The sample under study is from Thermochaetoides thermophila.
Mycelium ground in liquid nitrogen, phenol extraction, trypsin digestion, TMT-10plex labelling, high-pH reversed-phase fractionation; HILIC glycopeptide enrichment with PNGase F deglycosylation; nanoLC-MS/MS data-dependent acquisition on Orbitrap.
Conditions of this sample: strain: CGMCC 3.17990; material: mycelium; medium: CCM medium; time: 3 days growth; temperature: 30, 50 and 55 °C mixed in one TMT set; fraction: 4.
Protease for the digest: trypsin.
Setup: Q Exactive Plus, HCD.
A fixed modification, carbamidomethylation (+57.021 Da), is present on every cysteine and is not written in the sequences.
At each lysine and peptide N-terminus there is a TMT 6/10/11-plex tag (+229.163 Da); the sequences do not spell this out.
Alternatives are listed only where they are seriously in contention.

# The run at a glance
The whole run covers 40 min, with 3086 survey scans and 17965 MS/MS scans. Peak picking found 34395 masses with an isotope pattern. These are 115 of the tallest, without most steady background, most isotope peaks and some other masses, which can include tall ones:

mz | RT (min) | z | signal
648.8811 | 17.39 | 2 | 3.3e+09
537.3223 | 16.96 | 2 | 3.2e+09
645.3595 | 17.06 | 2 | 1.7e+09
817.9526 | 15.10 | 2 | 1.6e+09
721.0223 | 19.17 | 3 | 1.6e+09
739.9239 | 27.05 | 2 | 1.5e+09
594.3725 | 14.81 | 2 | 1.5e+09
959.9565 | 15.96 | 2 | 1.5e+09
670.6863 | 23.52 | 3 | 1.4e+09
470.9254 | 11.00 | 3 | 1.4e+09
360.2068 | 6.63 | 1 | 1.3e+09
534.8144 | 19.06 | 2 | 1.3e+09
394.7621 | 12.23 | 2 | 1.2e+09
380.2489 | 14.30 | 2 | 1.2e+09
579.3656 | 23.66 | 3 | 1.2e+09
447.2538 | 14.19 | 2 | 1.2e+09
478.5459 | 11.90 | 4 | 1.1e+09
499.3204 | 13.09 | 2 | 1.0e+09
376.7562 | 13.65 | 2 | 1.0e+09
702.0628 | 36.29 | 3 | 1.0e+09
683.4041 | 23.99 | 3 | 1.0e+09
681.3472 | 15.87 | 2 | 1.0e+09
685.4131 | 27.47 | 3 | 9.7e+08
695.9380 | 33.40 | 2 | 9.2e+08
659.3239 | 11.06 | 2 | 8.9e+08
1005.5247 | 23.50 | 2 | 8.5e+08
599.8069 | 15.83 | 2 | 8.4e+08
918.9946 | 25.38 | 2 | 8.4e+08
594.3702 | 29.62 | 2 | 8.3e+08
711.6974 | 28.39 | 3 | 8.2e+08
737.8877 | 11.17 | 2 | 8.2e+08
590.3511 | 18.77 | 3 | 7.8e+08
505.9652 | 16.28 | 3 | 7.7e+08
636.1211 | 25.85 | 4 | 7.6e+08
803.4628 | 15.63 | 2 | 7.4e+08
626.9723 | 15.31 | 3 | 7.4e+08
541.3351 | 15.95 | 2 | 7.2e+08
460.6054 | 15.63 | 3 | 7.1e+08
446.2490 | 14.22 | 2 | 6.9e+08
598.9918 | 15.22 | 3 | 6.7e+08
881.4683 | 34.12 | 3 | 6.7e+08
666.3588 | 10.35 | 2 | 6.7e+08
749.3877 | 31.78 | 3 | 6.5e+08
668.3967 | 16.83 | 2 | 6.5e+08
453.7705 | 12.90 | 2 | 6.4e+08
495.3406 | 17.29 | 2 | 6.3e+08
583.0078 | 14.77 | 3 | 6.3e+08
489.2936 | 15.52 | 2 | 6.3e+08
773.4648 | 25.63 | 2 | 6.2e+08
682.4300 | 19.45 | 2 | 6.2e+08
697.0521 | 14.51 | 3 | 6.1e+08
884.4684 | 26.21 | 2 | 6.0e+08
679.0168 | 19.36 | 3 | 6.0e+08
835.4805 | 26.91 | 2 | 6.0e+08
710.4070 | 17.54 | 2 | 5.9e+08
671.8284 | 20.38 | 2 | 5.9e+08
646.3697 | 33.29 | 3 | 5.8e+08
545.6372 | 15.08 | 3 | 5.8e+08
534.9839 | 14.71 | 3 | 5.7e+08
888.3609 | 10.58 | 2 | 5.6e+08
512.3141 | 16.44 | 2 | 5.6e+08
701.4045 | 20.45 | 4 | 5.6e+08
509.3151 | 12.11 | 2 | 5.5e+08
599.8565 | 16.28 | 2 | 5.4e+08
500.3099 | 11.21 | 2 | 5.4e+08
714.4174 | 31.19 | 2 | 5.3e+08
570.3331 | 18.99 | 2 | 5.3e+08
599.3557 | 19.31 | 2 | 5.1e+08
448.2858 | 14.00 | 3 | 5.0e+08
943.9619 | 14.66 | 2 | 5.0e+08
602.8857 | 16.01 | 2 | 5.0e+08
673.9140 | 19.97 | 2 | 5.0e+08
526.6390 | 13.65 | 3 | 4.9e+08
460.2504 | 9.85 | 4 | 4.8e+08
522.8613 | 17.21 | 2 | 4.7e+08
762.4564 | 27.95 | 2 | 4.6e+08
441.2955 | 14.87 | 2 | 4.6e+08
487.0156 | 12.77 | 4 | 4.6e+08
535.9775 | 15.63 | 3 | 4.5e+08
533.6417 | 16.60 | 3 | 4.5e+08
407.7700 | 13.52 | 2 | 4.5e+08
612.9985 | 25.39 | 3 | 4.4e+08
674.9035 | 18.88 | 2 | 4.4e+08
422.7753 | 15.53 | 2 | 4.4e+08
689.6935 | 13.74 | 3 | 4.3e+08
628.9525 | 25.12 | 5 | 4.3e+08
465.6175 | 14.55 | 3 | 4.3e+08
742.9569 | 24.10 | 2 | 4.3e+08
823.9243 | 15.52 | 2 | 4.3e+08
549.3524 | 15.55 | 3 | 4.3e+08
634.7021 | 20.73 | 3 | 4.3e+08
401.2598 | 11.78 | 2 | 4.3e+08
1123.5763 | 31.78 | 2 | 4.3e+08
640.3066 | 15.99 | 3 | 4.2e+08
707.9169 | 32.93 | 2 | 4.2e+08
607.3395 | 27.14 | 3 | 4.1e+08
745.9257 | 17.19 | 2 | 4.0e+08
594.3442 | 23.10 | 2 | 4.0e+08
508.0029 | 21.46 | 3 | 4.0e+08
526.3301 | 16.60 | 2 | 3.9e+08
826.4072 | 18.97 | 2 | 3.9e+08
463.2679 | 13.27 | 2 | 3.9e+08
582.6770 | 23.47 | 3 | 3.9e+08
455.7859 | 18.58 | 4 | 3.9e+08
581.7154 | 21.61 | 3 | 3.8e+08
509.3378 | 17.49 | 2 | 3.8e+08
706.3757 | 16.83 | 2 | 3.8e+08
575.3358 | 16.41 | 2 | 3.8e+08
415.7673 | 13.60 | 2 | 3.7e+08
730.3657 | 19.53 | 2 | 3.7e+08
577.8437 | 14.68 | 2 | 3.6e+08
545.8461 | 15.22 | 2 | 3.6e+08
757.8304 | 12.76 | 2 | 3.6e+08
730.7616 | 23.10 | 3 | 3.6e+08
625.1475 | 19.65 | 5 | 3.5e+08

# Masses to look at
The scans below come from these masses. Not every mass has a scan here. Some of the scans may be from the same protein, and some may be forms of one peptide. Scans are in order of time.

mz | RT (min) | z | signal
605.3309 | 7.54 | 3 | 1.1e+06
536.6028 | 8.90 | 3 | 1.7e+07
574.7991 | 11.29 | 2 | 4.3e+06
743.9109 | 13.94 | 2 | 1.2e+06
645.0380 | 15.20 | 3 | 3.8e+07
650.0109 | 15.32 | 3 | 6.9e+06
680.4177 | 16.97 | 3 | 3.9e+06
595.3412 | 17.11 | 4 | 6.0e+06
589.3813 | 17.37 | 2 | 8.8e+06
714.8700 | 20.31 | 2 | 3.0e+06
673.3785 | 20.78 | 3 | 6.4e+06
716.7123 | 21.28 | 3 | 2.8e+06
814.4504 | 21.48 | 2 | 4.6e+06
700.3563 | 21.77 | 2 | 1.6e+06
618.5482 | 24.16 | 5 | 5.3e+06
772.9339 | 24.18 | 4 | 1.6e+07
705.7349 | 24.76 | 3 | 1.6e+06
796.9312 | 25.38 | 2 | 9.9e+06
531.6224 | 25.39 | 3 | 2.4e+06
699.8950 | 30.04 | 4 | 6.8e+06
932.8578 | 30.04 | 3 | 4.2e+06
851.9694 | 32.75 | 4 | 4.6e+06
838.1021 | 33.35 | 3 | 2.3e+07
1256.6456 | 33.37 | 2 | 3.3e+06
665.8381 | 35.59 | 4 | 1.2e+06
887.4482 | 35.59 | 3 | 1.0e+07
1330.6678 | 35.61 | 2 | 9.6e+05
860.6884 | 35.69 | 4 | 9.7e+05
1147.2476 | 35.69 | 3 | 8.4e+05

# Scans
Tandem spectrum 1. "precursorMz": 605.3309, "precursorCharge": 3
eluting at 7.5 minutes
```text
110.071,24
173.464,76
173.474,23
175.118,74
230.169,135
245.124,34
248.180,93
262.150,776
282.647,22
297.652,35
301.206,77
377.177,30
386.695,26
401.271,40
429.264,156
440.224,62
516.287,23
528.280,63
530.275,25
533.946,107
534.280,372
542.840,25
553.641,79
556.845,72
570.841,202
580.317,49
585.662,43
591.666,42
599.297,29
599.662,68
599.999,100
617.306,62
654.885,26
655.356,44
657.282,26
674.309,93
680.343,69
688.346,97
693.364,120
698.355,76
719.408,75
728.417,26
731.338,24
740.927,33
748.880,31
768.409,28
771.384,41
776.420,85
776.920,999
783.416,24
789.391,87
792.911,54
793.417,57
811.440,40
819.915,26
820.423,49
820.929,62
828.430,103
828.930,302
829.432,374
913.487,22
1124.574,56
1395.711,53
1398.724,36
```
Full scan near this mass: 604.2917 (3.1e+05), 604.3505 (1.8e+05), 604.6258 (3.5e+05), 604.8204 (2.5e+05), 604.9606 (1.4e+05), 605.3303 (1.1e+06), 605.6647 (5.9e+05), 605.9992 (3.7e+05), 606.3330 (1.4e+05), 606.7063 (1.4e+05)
Identified fragments: {"y1": 175.118, "y2": 262.150, "y3": 377.177, "y6": 674.309, "y7++": 516.287, "y8++": 580.317, "y10++": 693.364, "b1": 301.206, "b2": 429.264, "b4": 655.356, "b5": 783.416, "b6++": 570.841, "b8++": 654.885, "b9++": 719.408, "b10++": 776.920, "y2-NH3": 245.124, "y6-NH3": 657.282, "y11-NH3++": 748.880, "b10-NH3++": 768.409, "a2": 401.271, "whole tag": 230.169}
Shortlist:
- AQPEQKPAEDSR: 99%
Protein: Acetyltransferase-like protein (CTHT_0045110, G0S9A3, Chaetomium thermophilum)

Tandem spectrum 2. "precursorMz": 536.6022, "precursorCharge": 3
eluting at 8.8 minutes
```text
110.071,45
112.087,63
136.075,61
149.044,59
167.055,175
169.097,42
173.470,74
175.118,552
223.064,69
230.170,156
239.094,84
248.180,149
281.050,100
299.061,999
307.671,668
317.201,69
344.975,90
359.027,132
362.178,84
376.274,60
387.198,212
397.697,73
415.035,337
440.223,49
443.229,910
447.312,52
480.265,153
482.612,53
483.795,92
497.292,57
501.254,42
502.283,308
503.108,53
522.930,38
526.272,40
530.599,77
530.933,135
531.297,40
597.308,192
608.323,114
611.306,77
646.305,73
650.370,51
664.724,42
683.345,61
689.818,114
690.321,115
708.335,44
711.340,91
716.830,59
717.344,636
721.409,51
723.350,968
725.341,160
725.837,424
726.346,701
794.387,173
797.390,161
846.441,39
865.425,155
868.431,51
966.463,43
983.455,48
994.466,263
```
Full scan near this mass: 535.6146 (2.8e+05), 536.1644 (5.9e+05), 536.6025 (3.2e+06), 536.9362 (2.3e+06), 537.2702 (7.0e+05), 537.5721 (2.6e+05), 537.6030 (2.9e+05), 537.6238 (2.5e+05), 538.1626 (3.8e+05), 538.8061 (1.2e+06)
Identified fragments: {"y1": 175.118, "y3": 387.198, "y5++": 307.671, "y8++": 443.229, "y11++": 646.305, "b1": 317.201, "b2": 480.265, "b3": 608.323, "b4": 723.350, "b5": 794.387, "b6": 865.425, "b7": 994.466, "b9++": 611.306, "b11++": 717.344, "y4-NH3": 526.272, "y5-NH3": 597.308, "y6-NH3": 726.346, "y7-NH3": 797.390, "y8-NH3": 868.431, "y9-NH3": 983.455, "b11-H2O++": 708.335, "p-H2O+++": 530.599, "ARPD internal": 440.223, "Imm-R-NH3": 112.087, "Imm-Y": 136.075, "whole tag": 230.170, "p-H2O+++ iso1": 530.933}
Shortlist:
- SYQDAAEARPDR: 99%
Protein: Putative pyridoxal phosphate binding protein (CTHT_0064590, G0SG06, Chaetomium thermophilum)

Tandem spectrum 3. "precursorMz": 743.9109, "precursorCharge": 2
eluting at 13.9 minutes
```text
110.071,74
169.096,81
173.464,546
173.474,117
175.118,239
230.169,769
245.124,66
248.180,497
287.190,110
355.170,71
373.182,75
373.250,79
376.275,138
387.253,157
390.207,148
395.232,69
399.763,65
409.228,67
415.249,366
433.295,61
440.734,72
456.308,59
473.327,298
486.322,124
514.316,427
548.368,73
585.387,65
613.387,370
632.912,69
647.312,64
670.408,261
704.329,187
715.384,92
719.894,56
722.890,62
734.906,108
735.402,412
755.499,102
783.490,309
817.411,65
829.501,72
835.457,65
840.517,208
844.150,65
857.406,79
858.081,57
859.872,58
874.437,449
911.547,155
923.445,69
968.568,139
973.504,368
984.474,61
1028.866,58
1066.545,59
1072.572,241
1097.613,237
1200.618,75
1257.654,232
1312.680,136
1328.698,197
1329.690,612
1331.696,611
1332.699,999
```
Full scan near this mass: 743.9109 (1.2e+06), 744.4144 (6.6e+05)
Identified fragments: {"y1": 175.118, "y3": 390.207, "y6": 647.312, "y7": 704.329, "y8": 817.411, "y9": 874.437, "y10": 973.504, "y11": 1072.572, "y12": 1200.618, "b1": 287.190, "b2": 415.249, "b3": 514.316, "b4": 613.387, "b5": 670.408, "b6": 783.490, "b7": 840.517, "b8": 911.547, "b9": 968.568, "b10": 1097.613, "y2-NH3": 245.124, "y3-NH3": 373.182, "y9-NH3": 857.406, "a2": 387.253, "a3": 486.322, "a4": 585.387, "a6": 755.499, "p-H2O++": 734.906, "p-NH3++": 735.402, "whole tag": 230.169}
Shortlist:
- GQVVGLGAGQ(+0.98)QSR: 99%
Protein: Putative bifunctional purine biosynthesis protein (CTHT_0057880, G0SCN7, Chaetomium thermophilum)

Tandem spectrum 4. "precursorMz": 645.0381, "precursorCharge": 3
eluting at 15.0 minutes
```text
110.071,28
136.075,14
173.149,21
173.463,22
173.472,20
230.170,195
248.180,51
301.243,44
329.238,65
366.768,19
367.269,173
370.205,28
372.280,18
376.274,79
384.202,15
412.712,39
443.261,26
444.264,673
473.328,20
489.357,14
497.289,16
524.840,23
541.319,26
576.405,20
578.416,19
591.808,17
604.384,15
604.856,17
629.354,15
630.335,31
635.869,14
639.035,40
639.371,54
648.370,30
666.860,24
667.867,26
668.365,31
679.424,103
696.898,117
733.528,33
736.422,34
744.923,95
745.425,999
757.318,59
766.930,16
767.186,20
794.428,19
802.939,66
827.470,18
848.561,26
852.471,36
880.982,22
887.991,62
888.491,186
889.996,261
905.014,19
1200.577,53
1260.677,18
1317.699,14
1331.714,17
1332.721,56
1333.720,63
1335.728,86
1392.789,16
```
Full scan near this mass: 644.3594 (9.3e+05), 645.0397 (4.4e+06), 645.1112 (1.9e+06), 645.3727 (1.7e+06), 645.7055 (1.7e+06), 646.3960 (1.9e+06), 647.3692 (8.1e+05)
Identified fragments: {"y1": 376.274, "y2": 733.528, "y2++": 367.269, "y3": 848.561, "y5++": 524.840, "y6++": 604.856, "y7++": 648.370, "y8": 1392.789, "y8++": 696.898, "y9++": 745.425, "y9+++": 497.289, "y10++": 802.939, "b1": 329.238, "b2": 444.264, "b3": 541.319, "b9": 1200.577, "y9-H2O++": 736.422, "y10-NH3++": 794.428, "a1": 301.243, "p-H2O+++": 639.035, "whole tag": 230.170, "p-H2O+++ iso1": 639.371}
Shortlist:
- VDPPSCSLDKK: 99%
Protein: Putative cell wall protein (CTHT_0072510, G0SFX7, Chaetomium thermophilum)

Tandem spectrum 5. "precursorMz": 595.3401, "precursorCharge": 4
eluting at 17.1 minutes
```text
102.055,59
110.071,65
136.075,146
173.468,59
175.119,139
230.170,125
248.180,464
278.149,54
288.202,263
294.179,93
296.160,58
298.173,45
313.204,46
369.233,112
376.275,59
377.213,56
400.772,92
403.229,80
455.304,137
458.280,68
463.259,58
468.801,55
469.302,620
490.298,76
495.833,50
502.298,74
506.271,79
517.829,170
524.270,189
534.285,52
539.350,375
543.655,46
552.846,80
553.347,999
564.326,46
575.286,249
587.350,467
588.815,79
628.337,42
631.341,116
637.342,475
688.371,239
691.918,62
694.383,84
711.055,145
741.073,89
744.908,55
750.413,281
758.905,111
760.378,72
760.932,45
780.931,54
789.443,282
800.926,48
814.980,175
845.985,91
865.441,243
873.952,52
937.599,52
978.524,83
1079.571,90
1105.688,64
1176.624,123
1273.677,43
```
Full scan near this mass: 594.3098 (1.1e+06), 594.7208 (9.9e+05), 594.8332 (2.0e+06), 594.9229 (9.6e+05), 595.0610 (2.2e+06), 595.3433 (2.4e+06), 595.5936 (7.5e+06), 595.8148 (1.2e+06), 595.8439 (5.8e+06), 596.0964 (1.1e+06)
Identified fragments: {"y1": 175.119, "y3": 377.213, "y4": 490.298, "y5": 587.350, "y5++": 294.179, "y6": 750.413, "y7": 865.441, "y8": 978.524, "y9": 1079.571, "y10": 1176.624, "y10++": 588.815, "y11": 1273.677, "y11++": 637.342, "b3++": 400.772, "b4": 937.599, "b4++": 469.302, "b4+++": 313.204, "b5++": 517.829, "b6": 1105.688, "b6++": 553.347, "b6+++": 369.233, "b11++": 814.980, "b11+++": 543.655, "y11-H2O++": 628.337, "b9-H2O++": 691.918, "PPT-H2O internal": 278.149, "PPT internal": 296.160, "PPTID internal": 524.270, "Imm-H": 110.071, "Imm-Y": 136.075, "whole tag": 230.170}
Shortlist:
- VNKHPAPPTIDYPLTTR: 90%
Protein: Uncharacterized protein (CTHT_0013550, G0S1G8, Chaetomium thermophilum)

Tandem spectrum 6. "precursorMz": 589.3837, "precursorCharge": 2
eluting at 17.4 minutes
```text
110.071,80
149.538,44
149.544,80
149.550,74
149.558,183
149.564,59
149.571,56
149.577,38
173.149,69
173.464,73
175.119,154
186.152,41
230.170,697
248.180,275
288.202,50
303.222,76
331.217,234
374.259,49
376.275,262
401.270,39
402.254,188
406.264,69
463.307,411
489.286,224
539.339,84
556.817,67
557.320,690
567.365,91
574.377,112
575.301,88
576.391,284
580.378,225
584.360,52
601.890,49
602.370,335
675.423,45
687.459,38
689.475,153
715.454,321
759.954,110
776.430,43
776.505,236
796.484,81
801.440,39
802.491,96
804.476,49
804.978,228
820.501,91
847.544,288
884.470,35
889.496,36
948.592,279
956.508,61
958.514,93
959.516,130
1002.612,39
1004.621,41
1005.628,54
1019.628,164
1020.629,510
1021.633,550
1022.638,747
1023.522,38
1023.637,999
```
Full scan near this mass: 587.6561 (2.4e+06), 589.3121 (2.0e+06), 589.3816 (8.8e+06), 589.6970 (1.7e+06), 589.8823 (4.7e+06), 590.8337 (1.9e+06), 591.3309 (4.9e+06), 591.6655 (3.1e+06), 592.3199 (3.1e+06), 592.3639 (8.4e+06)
Identified fragments: {"y1": 376.275, "y2": 463.307, "y3": 576.391, "y4": 689.475, "y5": 776.505, "y6": 847.544, "b1": 331.217, "b2": 402.254, "b3": 489.286, "b4": 602.370, "b5": 715.454, "b6": 802.491, "b4-H2O": 584.360, "a1": 303.222, "a2": 374.259, "a4": 574.377, "a5": 687.459, "p-H2O++": 580.378, "whole tag": 230.170}
Shortlist:
- TASIISK: 65%
- TASLISK: 25%
These differ only by I and L, which have the same mass.
Protein: Putative bifunctional purine biosynthesis protein (CTHT_0057880, G0SCN7, Chaetomium thermophilum)

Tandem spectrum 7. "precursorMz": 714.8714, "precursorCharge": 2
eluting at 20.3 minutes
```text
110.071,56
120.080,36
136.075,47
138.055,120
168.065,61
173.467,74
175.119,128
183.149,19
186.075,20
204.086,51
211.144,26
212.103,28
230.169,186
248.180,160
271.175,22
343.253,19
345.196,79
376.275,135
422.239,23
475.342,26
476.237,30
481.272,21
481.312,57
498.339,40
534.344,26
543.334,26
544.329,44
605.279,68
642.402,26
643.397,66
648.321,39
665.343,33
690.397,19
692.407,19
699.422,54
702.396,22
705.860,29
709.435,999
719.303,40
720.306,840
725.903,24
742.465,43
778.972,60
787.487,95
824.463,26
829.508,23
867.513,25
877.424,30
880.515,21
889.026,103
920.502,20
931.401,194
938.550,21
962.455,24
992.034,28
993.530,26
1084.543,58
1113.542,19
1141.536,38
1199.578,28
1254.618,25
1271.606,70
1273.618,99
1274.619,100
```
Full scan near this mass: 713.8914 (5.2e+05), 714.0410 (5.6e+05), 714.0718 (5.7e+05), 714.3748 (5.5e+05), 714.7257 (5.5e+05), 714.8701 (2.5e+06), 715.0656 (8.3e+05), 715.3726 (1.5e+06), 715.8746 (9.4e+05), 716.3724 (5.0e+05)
Identified fragments: {"y1": 175.119, "y4": 498.339, "y6": 709.435, "y7": 824.463, "y9": 1084.543, "b1": 345.196, "b2": 476.237, "b3": 605.279, "b4": 720.306, "b6": 931.401, "b8": 1141.536, "b9": 1254.618, "y2-NH3": 271.175, "y4-NH3": 481.312, "y6-NH3": 692.407, "a8": 1113.542, "p-H2O++": 705.860, "PL-CO internal": 183.149, "PL internal": 211.144, "PN internal": 212.103, "PNPL internal": 422.239, "whole tag": 230.169}
Shortlist:
- DMEDPNPLIR: 99%
Protein: AP complex subunit beta (CTHT_0039490, G0S4A6, Chaetomium thermophilum)
Probably mixed in: ELAVGPAAVDNPDCEK (3+, m/z 715.04): y1 376.275, b3 543.334, b4 642.402, y3 665.343, b5 699.422, b7 867.513, y5 877.424, b8 938.550

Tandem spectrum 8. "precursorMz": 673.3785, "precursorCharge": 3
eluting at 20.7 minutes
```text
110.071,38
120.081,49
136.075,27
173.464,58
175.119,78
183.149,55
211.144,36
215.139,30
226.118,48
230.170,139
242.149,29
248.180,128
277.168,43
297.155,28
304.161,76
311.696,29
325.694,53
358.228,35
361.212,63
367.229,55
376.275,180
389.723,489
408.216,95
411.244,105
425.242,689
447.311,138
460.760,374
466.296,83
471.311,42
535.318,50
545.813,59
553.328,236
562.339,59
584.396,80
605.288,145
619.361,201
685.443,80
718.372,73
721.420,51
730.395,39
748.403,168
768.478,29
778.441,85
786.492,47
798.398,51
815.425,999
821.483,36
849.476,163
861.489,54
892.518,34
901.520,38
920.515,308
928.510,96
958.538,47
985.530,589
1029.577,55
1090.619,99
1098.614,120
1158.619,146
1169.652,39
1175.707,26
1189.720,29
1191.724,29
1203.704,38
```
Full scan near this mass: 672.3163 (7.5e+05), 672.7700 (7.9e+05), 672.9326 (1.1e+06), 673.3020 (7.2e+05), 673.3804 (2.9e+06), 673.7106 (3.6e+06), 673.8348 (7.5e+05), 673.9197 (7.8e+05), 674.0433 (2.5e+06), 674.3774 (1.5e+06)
Identified fragments: {"y1": 175.119, "y2": 304.161, "y5": 605.288, "y6": 718.372, "y7": 815.425, "y7++": 408.216, "y8": 928.510, "y9": 985.530, "y10": 1098.614, "y11": 1169.652, "b1": 367.229, "b2": 466.296, "b3": 553.328, "b3++": 277.168, "b4++": 325.694, "b5": 721.420, "b5++": 361.212, "b6": 778.441, "b6++": 389.723, "b7": 849.476, "b7++": 425.242, "b8": 920.515, "b8++": 460.760, "b10": 1090.619, "b10++": 545.813, "b11": 1203.704, "y7-NH3": 798.398, "b3-H2O": 535.318, "a7": 821.483, "a8": 892.518, "a11": 1175.707, "LP-CO internal": 183.149, "LP internal": 211.144, "LT internal": 215.139, "PAG internal": 226.118, "AIG internal": 242.149, "PAGA internal": 297.155, "Imm-H": 110.071, "whole tag": 230.170}
Shortlist:
- HVSPAGAAIGLPLTAEER: 99%
Protein: Putative bifunctional purine biosynthesis protein (CTHT_0057880, G0SCN7, Chaetomium thermophilum)

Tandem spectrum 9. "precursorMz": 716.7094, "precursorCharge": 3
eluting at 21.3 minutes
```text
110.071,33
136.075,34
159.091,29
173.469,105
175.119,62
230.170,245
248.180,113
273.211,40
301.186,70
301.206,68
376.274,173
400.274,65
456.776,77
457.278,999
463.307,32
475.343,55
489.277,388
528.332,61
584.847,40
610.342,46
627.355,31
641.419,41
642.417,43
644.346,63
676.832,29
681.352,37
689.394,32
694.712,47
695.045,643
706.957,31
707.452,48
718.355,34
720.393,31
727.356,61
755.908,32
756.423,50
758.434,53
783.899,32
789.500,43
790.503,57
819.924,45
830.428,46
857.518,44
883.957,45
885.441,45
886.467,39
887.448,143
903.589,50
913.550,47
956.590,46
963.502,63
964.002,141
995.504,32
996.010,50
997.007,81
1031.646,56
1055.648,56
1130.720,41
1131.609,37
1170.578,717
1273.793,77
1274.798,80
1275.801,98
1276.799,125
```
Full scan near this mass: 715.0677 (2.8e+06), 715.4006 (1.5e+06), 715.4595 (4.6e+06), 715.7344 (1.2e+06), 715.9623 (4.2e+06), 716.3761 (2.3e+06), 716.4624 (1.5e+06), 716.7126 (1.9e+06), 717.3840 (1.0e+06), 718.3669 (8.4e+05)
Identified fragments: {"y1": 175.119, "y6": 644.346, "y7": 830.428, "y8": 887.448, "y10": 1170.578, "b4++": 489.277, "b4-CH4SO": 913.550, "p-CH4SO+++": 695.045, "Imm-W": 159.091, "whole tag": 230.170}
Shortlist:
- M(+15.99)KQDPWGWAQAQAR at M+1: 65%
- other: 35%
Protein: Ribosomal protein S15-like protein (CTHT_0006540, G0RYF8, Chaetomium thermophilum), if the peptide is right

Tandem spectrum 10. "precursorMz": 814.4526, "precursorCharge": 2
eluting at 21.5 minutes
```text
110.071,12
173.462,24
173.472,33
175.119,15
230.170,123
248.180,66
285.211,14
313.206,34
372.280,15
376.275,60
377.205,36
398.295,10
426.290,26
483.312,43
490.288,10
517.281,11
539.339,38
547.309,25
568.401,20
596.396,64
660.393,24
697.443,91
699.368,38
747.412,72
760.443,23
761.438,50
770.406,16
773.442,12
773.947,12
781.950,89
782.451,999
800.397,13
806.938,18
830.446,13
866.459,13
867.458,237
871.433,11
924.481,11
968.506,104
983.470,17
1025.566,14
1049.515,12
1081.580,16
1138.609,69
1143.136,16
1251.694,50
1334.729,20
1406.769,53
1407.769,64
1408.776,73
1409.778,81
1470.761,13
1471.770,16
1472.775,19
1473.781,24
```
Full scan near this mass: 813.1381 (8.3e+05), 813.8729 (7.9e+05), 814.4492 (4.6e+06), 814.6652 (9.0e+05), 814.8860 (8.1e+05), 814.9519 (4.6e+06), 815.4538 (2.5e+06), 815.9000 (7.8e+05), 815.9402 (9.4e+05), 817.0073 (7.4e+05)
Identified fragments: {"y1": 376.275, "y2": 539.339, "y3": 699.368, "y4": 770.406, "y5": 867.458, "y6": 968.506, "y7": 1081.580, "y8": 1138.609, "y9": 1251.694, "b1": 377.205, "b2": 490.288, "b3": 547.309, "b4": 660.393, "b5": 761.438, "b2-CH4SO": 426.290, "b3-CH4SO": 483.312, "b4-CH4SO": 596.396, "b5-CH4SO": 697.443, "b8-CH4SO": 1025.566, "p-CH4SO++": 782.451, "whole tag": 230.170}
Shortlist:
- M(+15.99)LGITPACYK: 99%
Protein: Ribosomal protein S15-like protein (CTHT_0006540, G0RYF8, Chaetomium thermophilum)

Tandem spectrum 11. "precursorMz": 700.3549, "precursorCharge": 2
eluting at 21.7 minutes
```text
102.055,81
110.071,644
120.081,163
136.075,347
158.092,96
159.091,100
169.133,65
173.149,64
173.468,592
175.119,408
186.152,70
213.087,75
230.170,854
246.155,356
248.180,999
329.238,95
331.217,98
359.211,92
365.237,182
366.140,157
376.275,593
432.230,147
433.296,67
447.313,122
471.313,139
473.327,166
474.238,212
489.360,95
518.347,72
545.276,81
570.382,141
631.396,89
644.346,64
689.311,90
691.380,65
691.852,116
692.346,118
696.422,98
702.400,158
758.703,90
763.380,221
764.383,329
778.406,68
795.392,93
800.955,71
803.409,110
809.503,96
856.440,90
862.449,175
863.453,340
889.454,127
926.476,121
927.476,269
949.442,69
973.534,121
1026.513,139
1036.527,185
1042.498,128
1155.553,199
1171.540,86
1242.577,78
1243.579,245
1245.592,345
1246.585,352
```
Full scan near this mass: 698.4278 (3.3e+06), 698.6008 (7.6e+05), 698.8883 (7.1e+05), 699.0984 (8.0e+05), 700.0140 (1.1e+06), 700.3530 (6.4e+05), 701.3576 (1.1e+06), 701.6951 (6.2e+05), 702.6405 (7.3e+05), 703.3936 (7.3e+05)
Identified fragments: {"y1": 175.119, "y2": 246.155, "y8": 926.476, "b1": 359.211, "b2": 474.238, "b3": 545.276, "b4": 692.346, "b5": 763.380, "b6": 862.449, "y1-NH3": 158.092, "a1": 331.217, "Imm-E": 102.055, "Imm-F": 120.081, "Imm-Y": 136.075, "whole tag": 230.170}
Shortlist:
- EDAFAVYEAR: 99%
Protein: PH domain-containing protein (CTHT_0026310, G0S6I2, Chaetomium thermophilum)

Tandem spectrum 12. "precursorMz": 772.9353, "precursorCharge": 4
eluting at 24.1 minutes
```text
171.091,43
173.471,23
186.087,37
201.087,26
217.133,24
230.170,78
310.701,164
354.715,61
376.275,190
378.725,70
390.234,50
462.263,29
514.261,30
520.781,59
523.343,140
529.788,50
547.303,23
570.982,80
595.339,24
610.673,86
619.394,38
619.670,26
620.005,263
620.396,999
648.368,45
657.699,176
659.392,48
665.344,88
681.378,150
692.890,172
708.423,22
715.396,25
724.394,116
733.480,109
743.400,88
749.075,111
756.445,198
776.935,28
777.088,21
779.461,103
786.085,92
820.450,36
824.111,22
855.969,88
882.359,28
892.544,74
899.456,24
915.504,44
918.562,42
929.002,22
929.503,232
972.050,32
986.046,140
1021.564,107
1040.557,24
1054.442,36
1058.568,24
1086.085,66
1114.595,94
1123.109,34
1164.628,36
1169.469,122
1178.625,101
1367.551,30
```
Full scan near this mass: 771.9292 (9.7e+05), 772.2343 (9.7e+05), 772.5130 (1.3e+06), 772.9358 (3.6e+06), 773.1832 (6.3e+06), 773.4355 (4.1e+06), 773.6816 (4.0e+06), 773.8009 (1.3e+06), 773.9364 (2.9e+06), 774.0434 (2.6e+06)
Identified fragments: {"y1": 376.275, "y2": 523.343, "y3": 620.396, "y3++": 310.701, "y4": 733.480, "y6": 918.562, "b4": 665.344, "b6": 899.456, "b7++": 514.261, "b8++": 692.890, "b8+++": 462.263, "b10++": 776.935, "b11++": 820.450, "b11+++": 547.303, "b12++": 855.969, "b12+++": 570.982, "b13++": 929.503, "b13+++": 620.005, "b14++": 986.046, "b14+++": 657.699, "b15++": 1021.564, "b15+++": 681.378, "b16++": 1086.085, "b16+++": 724.394, "b17++": 1114.595, "b17+++": 743.400, "b18++": 1178.625, "b18+++": 786.085, "GQ internal": 186.087, "AE internal": 201.087, "whole tag": 230.170}
Shortlist:
- YGTNPHQKPASAFIAEGQLPFK: 99%
Protein: Putative bifunctional purine biosynthesis protein (CTHT_0057880, G0SCN7, Chaetomium thermophilum)

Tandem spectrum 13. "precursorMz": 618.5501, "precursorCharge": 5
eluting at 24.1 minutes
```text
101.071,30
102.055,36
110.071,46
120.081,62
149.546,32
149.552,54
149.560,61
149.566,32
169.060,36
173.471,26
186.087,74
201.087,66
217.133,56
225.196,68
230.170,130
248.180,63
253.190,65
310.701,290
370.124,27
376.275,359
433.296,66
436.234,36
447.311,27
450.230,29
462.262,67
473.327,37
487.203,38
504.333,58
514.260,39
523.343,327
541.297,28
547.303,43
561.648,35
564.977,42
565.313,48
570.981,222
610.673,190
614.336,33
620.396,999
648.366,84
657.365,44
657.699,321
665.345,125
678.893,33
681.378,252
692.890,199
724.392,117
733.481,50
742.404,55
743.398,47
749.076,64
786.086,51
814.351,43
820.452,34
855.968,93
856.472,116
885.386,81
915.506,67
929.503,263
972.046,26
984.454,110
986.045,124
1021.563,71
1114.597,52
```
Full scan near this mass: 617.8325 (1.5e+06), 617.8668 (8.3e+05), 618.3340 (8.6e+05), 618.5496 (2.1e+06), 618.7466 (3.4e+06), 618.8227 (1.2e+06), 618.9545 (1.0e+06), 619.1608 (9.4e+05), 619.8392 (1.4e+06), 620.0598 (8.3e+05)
Same neutral mass as scan 12, at another charge and at about the same time. Shared peaks include that scan's b17++, b17+++, b18+++, y1, y2, y3, y3++ and y4.
Identified fragments: {"y1": 376.275, "y2": 523.343, "y3": 620.396, "y3++": 310.701, "y4": 733.481, "b4": 665.345, "b6++": 450.230, "b7++": 514.260, "b8++": 692.890, "b8+++": 462.262, "b11++": 820.452, "b11+++": 547.303, "b12++": 855.968, "b12+++": 570.981, "b13++": 929.503, "b14++": 986.045, "b14+++": 657.699, "b15++": 1021.563, "b15+++": 681.378, "b16+++": 724.392, "b17++": 1114.597, "b17+++": 743.398, "b18+++": 786.086, "GQ internal": 186.087, "AE internal": 201.087, "Imm-Q": 101.071, "Imm-E": 102.055, "Imm-H": 110.071, "Imm-F": 120.081, "whole tag": 230.170, "b12++ iso1": 856.472}
Shortlist:
- YGTNPHQKPASAFIAEGQLPFK: 99%
Protein: Putative bifunctional purine biosynthesis protein (CTHT_0057880, G0SCN7, Chaetomium thermophilum)

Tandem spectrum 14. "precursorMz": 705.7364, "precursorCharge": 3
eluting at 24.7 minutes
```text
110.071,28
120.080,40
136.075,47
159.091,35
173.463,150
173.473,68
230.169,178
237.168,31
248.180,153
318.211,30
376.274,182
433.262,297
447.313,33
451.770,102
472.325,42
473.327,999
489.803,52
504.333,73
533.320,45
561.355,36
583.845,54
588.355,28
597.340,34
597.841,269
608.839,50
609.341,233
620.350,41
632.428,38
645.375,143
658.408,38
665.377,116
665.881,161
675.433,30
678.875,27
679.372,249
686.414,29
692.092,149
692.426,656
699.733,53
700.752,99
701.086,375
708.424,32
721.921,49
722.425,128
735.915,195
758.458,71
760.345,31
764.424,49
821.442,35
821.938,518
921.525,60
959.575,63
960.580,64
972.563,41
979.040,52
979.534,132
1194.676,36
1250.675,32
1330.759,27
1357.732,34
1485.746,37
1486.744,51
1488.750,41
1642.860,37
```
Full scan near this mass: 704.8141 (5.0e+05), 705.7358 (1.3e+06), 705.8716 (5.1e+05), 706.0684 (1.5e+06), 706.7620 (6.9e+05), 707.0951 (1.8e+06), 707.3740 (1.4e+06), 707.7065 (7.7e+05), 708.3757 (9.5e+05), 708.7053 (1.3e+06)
Identified fragments: {"y1": 376.274, "y2": 473.327, "y2++": 237.168, "y3": 588.355, "y4": 645.375, "y5": 758.458, "y6": 921.525, "y9": 1250.675, "b3++": 433.262, "b4++": 489.803, "b5++": 533.320, "b6": 1194.676, "b6++": 597.841, "b7": 1357.732, "b7++": 679.372, "b8++": 735.915, "b9++": 764.424, "b10": 1642.860, "b10++": 821.938, "p-H2O+++": 699.733, "Imm-Y": 136.075, "whole tag": 230.169}
Shortlist:
- YKDISEYLGDPK: 99%
Protein: Putative cell wall protein (CTHT_0072510, G0SFX7, Chaetomium thermophilum)

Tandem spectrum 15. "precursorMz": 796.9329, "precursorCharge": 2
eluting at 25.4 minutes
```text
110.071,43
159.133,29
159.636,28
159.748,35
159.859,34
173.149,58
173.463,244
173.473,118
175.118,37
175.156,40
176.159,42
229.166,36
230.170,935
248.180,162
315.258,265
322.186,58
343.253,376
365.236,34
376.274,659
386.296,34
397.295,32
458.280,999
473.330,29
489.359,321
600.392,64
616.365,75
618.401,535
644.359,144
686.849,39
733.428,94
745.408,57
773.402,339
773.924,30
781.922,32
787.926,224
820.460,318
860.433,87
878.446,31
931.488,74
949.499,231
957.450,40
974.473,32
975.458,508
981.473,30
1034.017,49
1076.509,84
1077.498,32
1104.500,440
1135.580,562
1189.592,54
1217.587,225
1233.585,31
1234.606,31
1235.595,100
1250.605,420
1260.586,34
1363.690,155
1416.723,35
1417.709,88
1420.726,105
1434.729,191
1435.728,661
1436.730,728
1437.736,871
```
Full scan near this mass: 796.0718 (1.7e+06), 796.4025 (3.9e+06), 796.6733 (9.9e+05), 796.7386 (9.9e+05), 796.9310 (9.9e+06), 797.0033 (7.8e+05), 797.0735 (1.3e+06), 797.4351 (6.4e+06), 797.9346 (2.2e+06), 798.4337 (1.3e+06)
Identified fragments: {"y1": 376.274, "y2": 489.359, "y3": 618.401, "y4": 733.428, "y5": 820.460, "y6": 949.499, "y7": 1135.580, "y8": 1250.605, "b1": 343.253, "b2": 458.280, "b3": 644.359, "b4": 773.402, "b5": 860.433, "b6": 975.458, "b7": 1104.500, "b8": 1217.587, "y3-H2O": 600.392, "y6-H2O": 931.488, "y8-NH3": 1233.585, "b6-H2O": 957.450, "a1": 315.258, "a3": 616.365, "a4": 745.408, "a7": 1076.509, "a8": 1189.592, "p-H2O++": 787.926, "whole tag": 230.170}
Shortlist:
- IDWESDEIK: 99%
Protein: Putative cell wall protein (CTHT_0072510, G0SFX7, Chaetomium thermophilum)

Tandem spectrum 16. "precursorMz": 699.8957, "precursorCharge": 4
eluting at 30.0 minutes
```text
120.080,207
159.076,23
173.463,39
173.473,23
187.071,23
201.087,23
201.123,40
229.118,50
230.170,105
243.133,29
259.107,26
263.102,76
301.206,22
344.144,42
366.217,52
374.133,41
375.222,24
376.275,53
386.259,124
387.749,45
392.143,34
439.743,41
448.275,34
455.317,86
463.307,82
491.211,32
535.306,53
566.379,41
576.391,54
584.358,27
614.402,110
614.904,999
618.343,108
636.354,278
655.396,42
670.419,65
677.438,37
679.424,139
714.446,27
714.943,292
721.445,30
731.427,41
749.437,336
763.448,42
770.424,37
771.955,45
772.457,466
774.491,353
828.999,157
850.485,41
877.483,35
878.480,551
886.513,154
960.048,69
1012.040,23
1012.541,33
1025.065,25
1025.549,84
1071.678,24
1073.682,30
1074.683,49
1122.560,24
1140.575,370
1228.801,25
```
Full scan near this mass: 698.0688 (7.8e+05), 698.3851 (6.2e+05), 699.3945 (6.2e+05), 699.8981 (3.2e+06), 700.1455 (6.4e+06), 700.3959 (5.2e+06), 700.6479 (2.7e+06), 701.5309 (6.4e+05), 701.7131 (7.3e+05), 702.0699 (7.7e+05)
Identified fragments: {"y1": 376.275, "y2": 463.307, "y3": 576.391, "y4": 677.438, "y5": 774.491, "y5++": 387.749, "y6++": 566.379, "y7": 1228.801, "y7++": 614.904, "y8++": 679.424, "y9++": 714.943, "y10++": 772.457, "y11++": 828.999, "y12++": 886.513, "y13++": 960.048, "b1": 301.206, "b2": 448.275, "b3": 535.306, "b4": 636.354, "b5": 749.437, "b6": 878.480, "b7": 1025.549, "b8": 1140.575, "b14++": 1012.040, "y8-H2O++": 670.419, "y10-H2O++": 763.448, "b4-H2O": 618.343, "b5-H2O": 731.427, "b8-H2O": 1122.560, "a5": 721.445, "a6": 850.485, "DA-CO internal": 159.076, "DA internal": 187.071, "AE internal": 201.087, "LS internal": 201.123, "DI internal": 229.118, "LE internal": 243.133, "FD internal": 263.102, "DID internal": 344.144, "EFD-H2O internal": 374.133, "EFD internal": 392.143, "PK internal": 455.317, "FDID internal": 491.211, "EPK internal": 584.358, "AEPK internal": 655.396, "Imm-F": 120.080, "whole tag": 230.170, "b14++ iso1": 1012.541}
Shortlist:
- AFSTLEFDIDAEPKPTLSK: 99%
Protein: Cation-transporting ATPase-like protein (CTHT_0032200, G0S4Z4, Chaetomium thermophilum)

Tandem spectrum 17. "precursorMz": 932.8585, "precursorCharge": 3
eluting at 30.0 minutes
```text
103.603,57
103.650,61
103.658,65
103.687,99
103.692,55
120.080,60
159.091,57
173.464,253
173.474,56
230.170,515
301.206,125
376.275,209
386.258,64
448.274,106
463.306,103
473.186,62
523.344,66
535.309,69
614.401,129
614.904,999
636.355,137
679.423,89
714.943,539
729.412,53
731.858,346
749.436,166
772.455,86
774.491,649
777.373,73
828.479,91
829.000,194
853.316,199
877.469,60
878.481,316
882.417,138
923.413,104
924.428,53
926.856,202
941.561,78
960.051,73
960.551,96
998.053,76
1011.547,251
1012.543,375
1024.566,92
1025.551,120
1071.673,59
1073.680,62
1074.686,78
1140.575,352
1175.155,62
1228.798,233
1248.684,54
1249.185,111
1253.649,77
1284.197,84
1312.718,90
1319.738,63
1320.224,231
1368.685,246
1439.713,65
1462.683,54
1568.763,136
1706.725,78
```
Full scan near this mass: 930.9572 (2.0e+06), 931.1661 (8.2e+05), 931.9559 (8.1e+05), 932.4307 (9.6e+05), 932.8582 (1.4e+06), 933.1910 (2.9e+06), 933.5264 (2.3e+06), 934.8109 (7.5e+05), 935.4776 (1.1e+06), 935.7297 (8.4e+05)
The same neutral mass as scan 16, in a different charge state and at about the same time. The peaks in common include that scan's y5, y7, y7++, y8++, y9++, y10++, y11++ and y13++.
Identified fragments: {"y1": 376.275, "y2": 463.306, "y5": 774.491, "y7": 1228.798, "y7++": 614.904, "y8++": 679.423, "y9++": 714.943, "y10++": 772.455, "y11++": 829.000, "y13++": 960.051, "y14++": 1024.566, "y17++": 1175.155, "y18++": 1248.684, "b1": 301.206, "b2": 448.274, "b3": 535.309, "b4": 636.355, "b5": 749.436, "b6": 878.481, "b7": 1025.551, "b8": 1140.575, "b9": 1253.649, "b10": 1368.685, "b11": 1439.713, "b12": 1568.763, "p-H2O+++": 926.856, "Imm-F": 120.080, "whole tag": 230.170, "y13++ iso1": 960.551, "y18++ iso1": 1249.185}
Shortlist:
- AFSTLEFDIDAEPKPTLSK: 99%
Protein: Cation-transporting ATPase-like protein (CTHT_0032200, G0S4Z4, Chaetomium thermophilum)

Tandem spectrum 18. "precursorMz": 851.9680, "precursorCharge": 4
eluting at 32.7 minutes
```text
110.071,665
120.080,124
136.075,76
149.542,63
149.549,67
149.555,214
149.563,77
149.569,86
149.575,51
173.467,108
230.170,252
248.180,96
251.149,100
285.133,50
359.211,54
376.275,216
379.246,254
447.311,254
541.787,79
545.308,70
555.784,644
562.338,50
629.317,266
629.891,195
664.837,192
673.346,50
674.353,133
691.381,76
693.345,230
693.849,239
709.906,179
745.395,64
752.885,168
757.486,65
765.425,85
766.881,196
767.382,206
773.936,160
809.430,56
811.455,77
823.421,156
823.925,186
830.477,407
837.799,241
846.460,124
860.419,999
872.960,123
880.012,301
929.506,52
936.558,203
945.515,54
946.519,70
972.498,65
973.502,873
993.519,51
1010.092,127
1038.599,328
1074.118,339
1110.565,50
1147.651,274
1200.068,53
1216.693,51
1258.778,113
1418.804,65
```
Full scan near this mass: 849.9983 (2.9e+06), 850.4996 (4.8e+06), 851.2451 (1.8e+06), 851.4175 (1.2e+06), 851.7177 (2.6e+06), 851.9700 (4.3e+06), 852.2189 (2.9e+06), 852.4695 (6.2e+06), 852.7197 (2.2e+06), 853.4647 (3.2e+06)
Identified fragments: {"y1": 376.275, "y2": 447.311, "y3": 562.338, "y4": 691.381, "y7": 1258.778, "y7++": 629.891, "y8": 1418.804, "y8++": 709.906, "y9++": 773.936, "y10++": 830.477, "y11++": 880.012, "y12++": 936.558, "y13++": 1010.092, "y14++": 1038.599, "y15++": 1074.118, "y16++": 1147.651, "b1": 359.211, "b3": 545.308, "b4": 674.353, "b5": 745.395, "b6": 860.419, "b7": 973.502, "b8": 1110.565, "b8++": 555.784, "b9++": 629.317, "b10++": 664.837, "b11++": 693.345, "b12++": 766.881, "b13++": 823.421, "b14++": 872.960, "b15++": 929.506, "b16++": 993.519, "LH internal": 251.149, "HF internal": 285.133, "Imm-H": 110.071, "Imm-F": 120.080, "whole tag": 230.170, "b11++ iso1": 693.849, "b12++ iso1": 767.382, "b13++ iso1": 823.925}
Shortlist:
- ESVEADLHFAGFLVLQCPLKEDAK at M+1: 99%
Protein: Cation-transporting ATPase-like protein (CTHT_0032200, G0S4Z4, Chaetomium thermophilum)

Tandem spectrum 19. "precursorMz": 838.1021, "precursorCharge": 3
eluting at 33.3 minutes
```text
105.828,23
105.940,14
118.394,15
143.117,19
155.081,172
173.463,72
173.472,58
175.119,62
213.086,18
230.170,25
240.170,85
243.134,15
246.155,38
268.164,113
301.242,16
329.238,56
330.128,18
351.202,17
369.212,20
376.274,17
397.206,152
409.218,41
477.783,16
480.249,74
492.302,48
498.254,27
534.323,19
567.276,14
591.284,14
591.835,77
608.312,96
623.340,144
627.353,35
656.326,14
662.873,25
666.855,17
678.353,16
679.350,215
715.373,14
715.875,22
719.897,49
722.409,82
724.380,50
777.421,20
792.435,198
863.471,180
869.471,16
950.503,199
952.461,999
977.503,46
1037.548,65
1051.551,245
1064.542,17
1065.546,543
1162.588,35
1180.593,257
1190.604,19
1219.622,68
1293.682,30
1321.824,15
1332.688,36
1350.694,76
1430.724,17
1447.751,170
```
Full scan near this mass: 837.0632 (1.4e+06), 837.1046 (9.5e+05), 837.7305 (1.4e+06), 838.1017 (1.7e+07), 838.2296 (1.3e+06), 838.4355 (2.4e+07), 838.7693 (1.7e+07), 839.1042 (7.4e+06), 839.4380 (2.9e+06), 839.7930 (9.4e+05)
Identified fragments: {"y1": 175.119, "y2": 246.155, "y3": 409.218, "y5": 608.312, "y6": 679.350, "y7": 792.435, "y8": 863.471, "y9": 950.503, "y10": 1051.551, "y11": 1180.593, "y12": 1293.682, "y13": 1350.694, "y14": 1447.751, "y14++": 724.380, "b1": 329.238, "b2": 492.302, "b3": 623.340, "b4": 722.409, "b6": 952.461, "b7": 1065.546, "b8": 1162.588, "b9": 1219.622, "y5-NH3": 591.284, "y14-NH3": 1430.724, "y14-H2O++": 715.373, "a1": 301.242, "a7": 1037.548, "PG internal": 155.081, "IE internal": 243.134, "IPG internal": 268.164, "VDD internal": 330.128, "PGIE internal": 397.206, "PGIET internal": 498.254, "whole tag": 230.170, "y14-H2O++ iso1": 715.875}
Shortlist:
- VYMVDDIPGIETSALAQAYAR: 99%
Protein: Putative bifunctional purine biosynthesis protein (CTHT_0057880, G0SCN7, Chaetomium thermophilum)
Probably mixed in: RPETQILDAANVAEVFAGLDR (3+, m/z 838.79): y6 678.353, y7 777.421, y9 977.503, y13 1332.688

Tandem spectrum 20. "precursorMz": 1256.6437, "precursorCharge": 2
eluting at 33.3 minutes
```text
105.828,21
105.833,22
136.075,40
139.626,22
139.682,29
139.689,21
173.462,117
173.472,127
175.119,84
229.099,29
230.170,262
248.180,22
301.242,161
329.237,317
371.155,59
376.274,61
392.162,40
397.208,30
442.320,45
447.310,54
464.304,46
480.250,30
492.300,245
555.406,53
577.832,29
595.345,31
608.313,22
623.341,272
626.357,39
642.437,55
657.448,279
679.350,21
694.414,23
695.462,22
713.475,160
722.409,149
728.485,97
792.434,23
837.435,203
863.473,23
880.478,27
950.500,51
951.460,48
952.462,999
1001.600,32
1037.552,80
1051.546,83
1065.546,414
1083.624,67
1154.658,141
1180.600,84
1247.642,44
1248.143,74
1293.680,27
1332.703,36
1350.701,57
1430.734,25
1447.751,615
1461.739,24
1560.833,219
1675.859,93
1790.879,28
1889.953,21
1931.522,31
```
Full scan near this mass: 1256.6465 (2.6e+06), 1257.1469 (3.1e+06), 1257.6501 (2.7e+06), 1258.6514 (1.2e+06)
The same neutral mass as scan 19, in a different charge state and at about the same time. Recurring here: that scan's y7, y8, y9, y10, y11, y12, y13 and y14.
Identified fragments: {"y1": 175.119, "y4": 480.250, "y5": 608.313, "y6": 679.350, "y7": 792.434, "y8": 863.473, "y9": 950.500, "y10": 1051.546, "y11": 1180.600, "y12": 1293.680, "y13": 1350.701, "y14": 1447.751, "y15": 1560.833, "y16": 1675.859, "y17": 1790.879, "y18": 1889.953, "b1": 329.237, "b2": 492.300, "b3": 623.341, "b4": 722.409, "b5": 837.435, "b6": 952.462, "b7": 1065.546, "b10": 1332.703, "b11": 1461.739, "y14-NH3": 1430.734, "a1": 301.242, "a2": 464.304, "a3": 595.345, "a4": 694.414, "a7": 1037.552, "p-H2O++": 1247.642, "p-NH3++": 1248.143, "PGIE internal": 397.208, "Imm-Y": 136.075, "whole tag": 230.170}
Shortlist:
- VYMVDDIPGIETSALAQAYAR: 99%
Protein: Putative bifunctional purine biosynthesis protein (CTHT_0057880, G0SCN7, Chaetomium thermophilum)

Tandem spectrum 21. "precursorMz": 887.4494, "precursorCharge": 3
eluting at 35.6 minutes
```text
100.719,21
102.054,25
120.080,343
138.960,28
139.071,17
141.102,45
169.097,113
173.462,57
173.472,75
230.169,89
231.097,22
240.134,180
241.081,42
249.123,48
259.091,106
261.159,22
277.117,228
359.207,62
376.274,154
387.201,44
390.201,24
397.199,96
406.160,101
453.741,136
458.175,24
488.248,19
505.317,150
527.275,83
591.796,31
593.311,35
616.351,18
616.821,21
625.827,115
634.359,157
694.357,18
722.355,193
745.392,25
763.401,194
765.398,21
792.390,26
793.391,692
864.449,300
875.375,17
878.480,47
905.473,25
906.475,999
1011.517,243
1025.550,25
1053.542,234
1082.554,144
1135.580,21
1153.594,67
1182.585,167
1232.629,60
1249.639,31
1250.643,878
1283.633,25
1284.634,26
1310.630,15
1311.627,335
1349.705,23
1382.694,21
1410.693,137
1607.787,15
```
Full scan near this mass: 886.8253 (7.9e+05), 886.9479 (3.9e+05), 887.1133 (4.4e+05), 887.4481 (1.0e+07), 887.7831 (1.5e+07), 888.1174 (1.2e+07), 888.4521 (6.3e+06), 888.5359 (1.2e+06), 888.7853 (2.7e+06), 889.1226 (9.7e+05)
Identified fragments: {"y1": 376.274, "y2": 505.317, "y3": 634.359, "y4": 763.401, "y5": 864.449, "y6": 1011.517, "y7": 1082.554, "y8": 1153.594, "y9": 1250.643, "y9++": 625.827, "y10": 1349.705, "y12": 1607.787, "b3": 593.311, "b4": 722.355, "b5": 793.391, "b6": 906.475, "b7": 1053.542, "b8": 1182.585, "b9": 1311.627, "b10": 1410.693, "y3-H2O": 616.351, "y4-H2O": 745.392, "y8-H2O": 1135.580, "y9-H2O": 1232.629, "y9-H2O++": 616.821, "a4": 694.357, "a5": 765.398, "a6": 878.480, "a7": 1025.550, "a9": 1283.633, "a10": 1382.694, "PA-CO internal": 141.102, "PA internal": 169.097, "TE internal": 231.097, "PAA internal": 240.134, "EE-H2O internal": 241.081, "FT internal": 249.123, "EE internal": 259.091, "LF internal": 261.159, "FE internal": 277.117, "PAAF internal": 387.201, "LFE internal": 390.201, "FEE internal": 406.160, "PAAFT internal": 488.248, "Imm-E": 102.054, "Imm-F": 120.080, "whole tag": 230.169, "a9 iso1": 1284.634}
Shortlist:
- ESFEALFEEVPAAFTEEEK: 99%
Protein: Putative bifunctional purine biosynthesis protein (CTHT_0057880, G0SCN7, Chaetomium thermophilum)

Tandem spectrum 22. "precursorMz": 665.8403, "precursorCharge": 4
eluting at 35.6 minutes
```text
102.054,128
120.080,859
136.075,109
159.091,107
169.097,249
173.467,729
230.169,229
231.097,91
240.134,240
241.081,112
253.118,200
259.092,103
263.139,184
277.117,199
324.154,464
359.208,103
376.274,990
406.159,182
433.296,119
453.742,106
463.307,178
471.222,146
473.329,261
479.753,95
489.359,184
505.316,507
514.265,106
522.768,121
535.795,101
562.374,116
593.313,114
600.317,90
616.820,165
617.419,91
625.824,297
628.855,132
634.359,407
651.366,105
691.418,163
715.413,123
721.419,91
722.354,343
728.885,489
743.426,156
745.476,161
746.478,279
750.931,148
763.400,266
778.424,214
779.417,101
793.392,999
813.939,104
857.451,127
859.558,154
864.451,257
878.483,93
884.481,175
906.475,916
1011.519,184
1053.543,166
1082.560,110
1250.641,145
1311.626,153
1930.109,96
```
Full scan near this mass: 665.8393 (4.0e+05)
The same neutral mass as scan 21, in a different charge state and at about the same time. Recurring here: scan 21's y2, y3, y4, y5, y6, y7, y9 and y9++.
Identified fragments: {"y1": 376.274, "y2": 505.316, "y3": 634.359, "y4": 763.400, "y5": 864.451, "y6": 1011.519, "y7": 1082.560, "y9": 1250.641, "y9++": 625.824, "b1": 359.208, "b3": 593.313, "b4": 722.354, "b5": 793.392, "b6": 906.475, "b7": 1053.543, "b9": 1311.626, "y9-H2O++": 616.820, "a6": 878.483, "PA internal": 169.097, "TE internal": 231.097, "PAA internal": 240.134, "EE-H2O internal": 241.081, "EE internal": 259.092, "FE internal": 277.117, "FEE internal": 406.159, "Imm-E": 102.054, "Imm-F": 120.080, "whole tag": 230.169}
Shortlist:
- ESFEALFEEVPAAFTEEEK: 99%
Protein: Putative bifunctional purine biosynthesis protein (CTHT_0057880, G0SCN7, Chaetomium thermophilum)

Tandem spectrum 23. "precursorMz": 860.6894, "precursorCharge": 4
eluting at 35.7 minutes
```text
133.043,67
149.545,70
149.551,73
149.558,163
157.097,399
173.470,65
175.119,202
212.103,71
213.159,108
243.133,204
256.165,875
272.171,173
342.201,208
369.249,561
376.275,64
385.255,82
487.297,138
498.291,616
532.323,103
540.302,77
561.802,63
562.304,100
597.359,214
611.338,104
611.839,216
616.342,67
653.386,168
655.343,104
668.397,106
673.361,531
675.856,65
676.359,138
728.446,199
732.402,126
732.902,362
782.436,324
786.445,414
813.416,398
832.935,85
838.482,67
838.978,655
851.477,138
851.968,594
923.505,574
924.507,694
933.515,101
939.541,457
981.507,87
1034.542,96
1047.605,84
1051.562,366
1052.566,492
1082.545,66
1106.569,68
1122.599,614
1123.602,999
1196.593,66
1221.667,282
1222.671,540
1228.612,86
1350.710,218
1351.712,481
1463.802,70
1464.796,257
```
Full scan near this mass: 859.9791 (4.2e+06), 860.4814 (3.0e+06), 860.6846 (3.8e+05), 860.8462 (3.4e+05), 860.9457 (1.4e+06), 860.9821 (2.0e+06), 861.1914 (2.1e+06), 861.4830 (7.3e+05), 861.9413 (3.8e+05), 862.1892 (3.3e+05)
Identified fragments: {"y1": 175.119, "y2": 272.171, "y3": 385.255, "y4": 532.323, "y6": 728.446, "y8": 939.541, "y10": 1228.612, "b2": 540.302, "b3": 653.386, "b4": 813.416, "b6": 981.507, "b7": 1082.545, "b8": 1196.593, "y9-NH3": 1051.562, "Imm-C(cam)": 133.043}
Shortlist:
- YFICPATNLGANIFTGLECEPNPVFIPR: 90%
Protein: Phosphatidate cytidylyltransferase (CTHT_0064720, G0SG19, Chaetomium thermophilum)

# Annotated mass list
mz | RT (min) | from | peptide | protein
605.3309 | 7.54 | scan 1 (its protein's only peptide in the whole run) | AQPEQKPAEDSR | Acetyltransferase-like protein (G0S9A3) (rests on one peptide)
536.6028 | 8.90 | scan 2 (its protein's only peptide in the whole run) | SYQDAAEARPDR | Putative pyridoxal phosphate binding protein (G0SG06) (rests on one peptide)
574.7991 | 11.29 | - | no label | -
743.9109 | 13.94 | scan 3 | GQVVGLGAGQ(+0.98)QSR | Putative bifunctional purine biosynthesis protein (G0SCN7)
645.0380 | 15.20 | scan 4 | VDPPSCSLDKK | Putative cell wall protein (G0SFX7)
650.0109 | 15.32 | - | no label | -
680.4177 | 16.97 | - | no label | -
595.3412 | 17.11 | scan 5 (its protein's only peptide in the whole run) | VNKHPAPPTIDYPLTTR | Uncharacterized protein (G0S1G8) (rests on one peptide)
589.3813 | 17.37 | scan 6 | TASIISK (I or L uncertain) | Putative bifunctional purine biosynthesis protein (G0SCN7)
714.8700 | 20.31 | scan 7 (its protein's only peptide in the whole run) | DMEDPNPLIR | AP complex subunit beta (G0S4A6) (rests on one peptide)
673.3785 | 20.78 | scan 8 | HVSPAGAAIGLPLTAEER | Putative bifunctional purine biosynthesis protein (G0SCN7)
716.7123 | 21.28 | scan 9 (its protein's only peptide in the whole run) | M(+15.99)KQDPWGWAQAQAR at M+1 (uncertain) | Ribosomal protein S15-like protein (G0RYF8), if the peptide is right (rests on one peptide)
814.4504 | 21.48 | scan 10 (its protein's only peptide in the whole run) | M(+15.99)LGITPACYK | Ribosomal protein S15-like protein (G0RYF8) (rests on one peptide)
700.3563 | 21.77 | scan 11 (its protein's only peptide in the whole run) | EDAFAVYEAR | PH domain-containing protein (G0S6I2) (rests on one peptide)
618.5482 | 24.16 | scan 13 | YGTNPHQKPASAFIAEGQLPFK | Putative bifunctional purine biosynthesis protein (G0SCN7)
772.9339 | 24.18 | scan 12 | YGTNPHQKPASAFIAEGQLPFK | Putative bifunctional purine biosynthesis protein (G0SCN7)
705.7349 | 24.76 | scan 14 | YKDISEYLGDPK | Putative cell wall protein (G0SFX7)
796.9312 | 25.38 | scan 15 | IDWESDEIK | Putative cell wall protein (G0SFX7)
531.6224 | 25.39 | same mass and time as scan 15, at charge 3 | IDWESDEIK | Putative cell wall protein (G0SFX7)
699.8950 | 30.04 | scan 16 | AFSTLEFDIDAEPKPTLSK | Cation-transporting ATPase-like protein (G0S4Z4)
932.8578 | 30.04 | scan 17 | AFSTLEFDIDAEPKPTLSK | Cation-transporting ATPase-like protein (G0S4Z4)
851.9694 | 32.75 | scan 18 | ESVEADLHFAGFLVLQCPLKEDAK at M+1 | Cation-transporting ATPase-like protein (G0S4Z4)
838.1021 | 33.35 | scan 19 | VYMVDDIPGIETSALAQAYAR | Putative bifunctional purine biosynthesis protein (G0SCN7)
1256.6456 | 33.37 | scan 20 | VYMVDDIPGIETSALAQAYAR | Putative bifunctional purine biosynthesis protein (G0SCN7)
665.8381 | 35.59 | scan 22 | ESFEALFEEVPAAFTEEEK | Putative bifunctional purine biosynthesis protein (G0SCN7)
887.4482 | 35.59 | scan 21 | ESFEALFEEVPAAFTEEEK | Putative bifunctional purine biosynthesis protein (G0SCN7)
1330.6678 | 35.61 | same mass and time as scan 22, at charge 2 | ESFEALFEEVPAAFTEEEK | Putative bifunctional purine biosynthesis protein (G0SCN7)
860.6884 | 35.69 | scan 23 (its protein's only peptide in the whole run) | YFICPATNLGANIFTGLECEPNPVFIPR | Phosphatidate cytidylyltransferase (G0SG19) (rests on one peptide)
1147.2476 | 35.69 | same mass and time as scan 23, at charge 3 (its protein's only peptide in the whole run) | YFICPATNLGANIFTGLECEPNPVFIPR | Phosphatidate cytidylyltransferase (G0SG19) (rests on one peptide)

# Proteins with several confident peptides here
- Scans 3, 6, 8, 12, 13, 19, 20, 21 and 22: 6 peptides of Putative bifunctional purine biosynthesis protein (CTHT_0057880, G0SCN7, Chaetomium thermophilum). These scans cover residues 206-227, 265-282, 284-304, 328-334, 439-451 and 507-525 of its 593 residues.
- Scans 4, 14 and 15: 3 peptides of Putative cell wall protein (CTHT_0072510, G0SFX7, Chaetomium thermophilum). These scans cover residues 20-30, 84-95 and 272-280 of its 445 residues.
- Scans 16, 17 and 18: 2 peptides of Cation-transporting ATPase-like protein (CTHT_0032200, G0S4Z4, Chaetomium thermophilum). These scans cover residues 144-162 and 700-723 of its 1328 residues.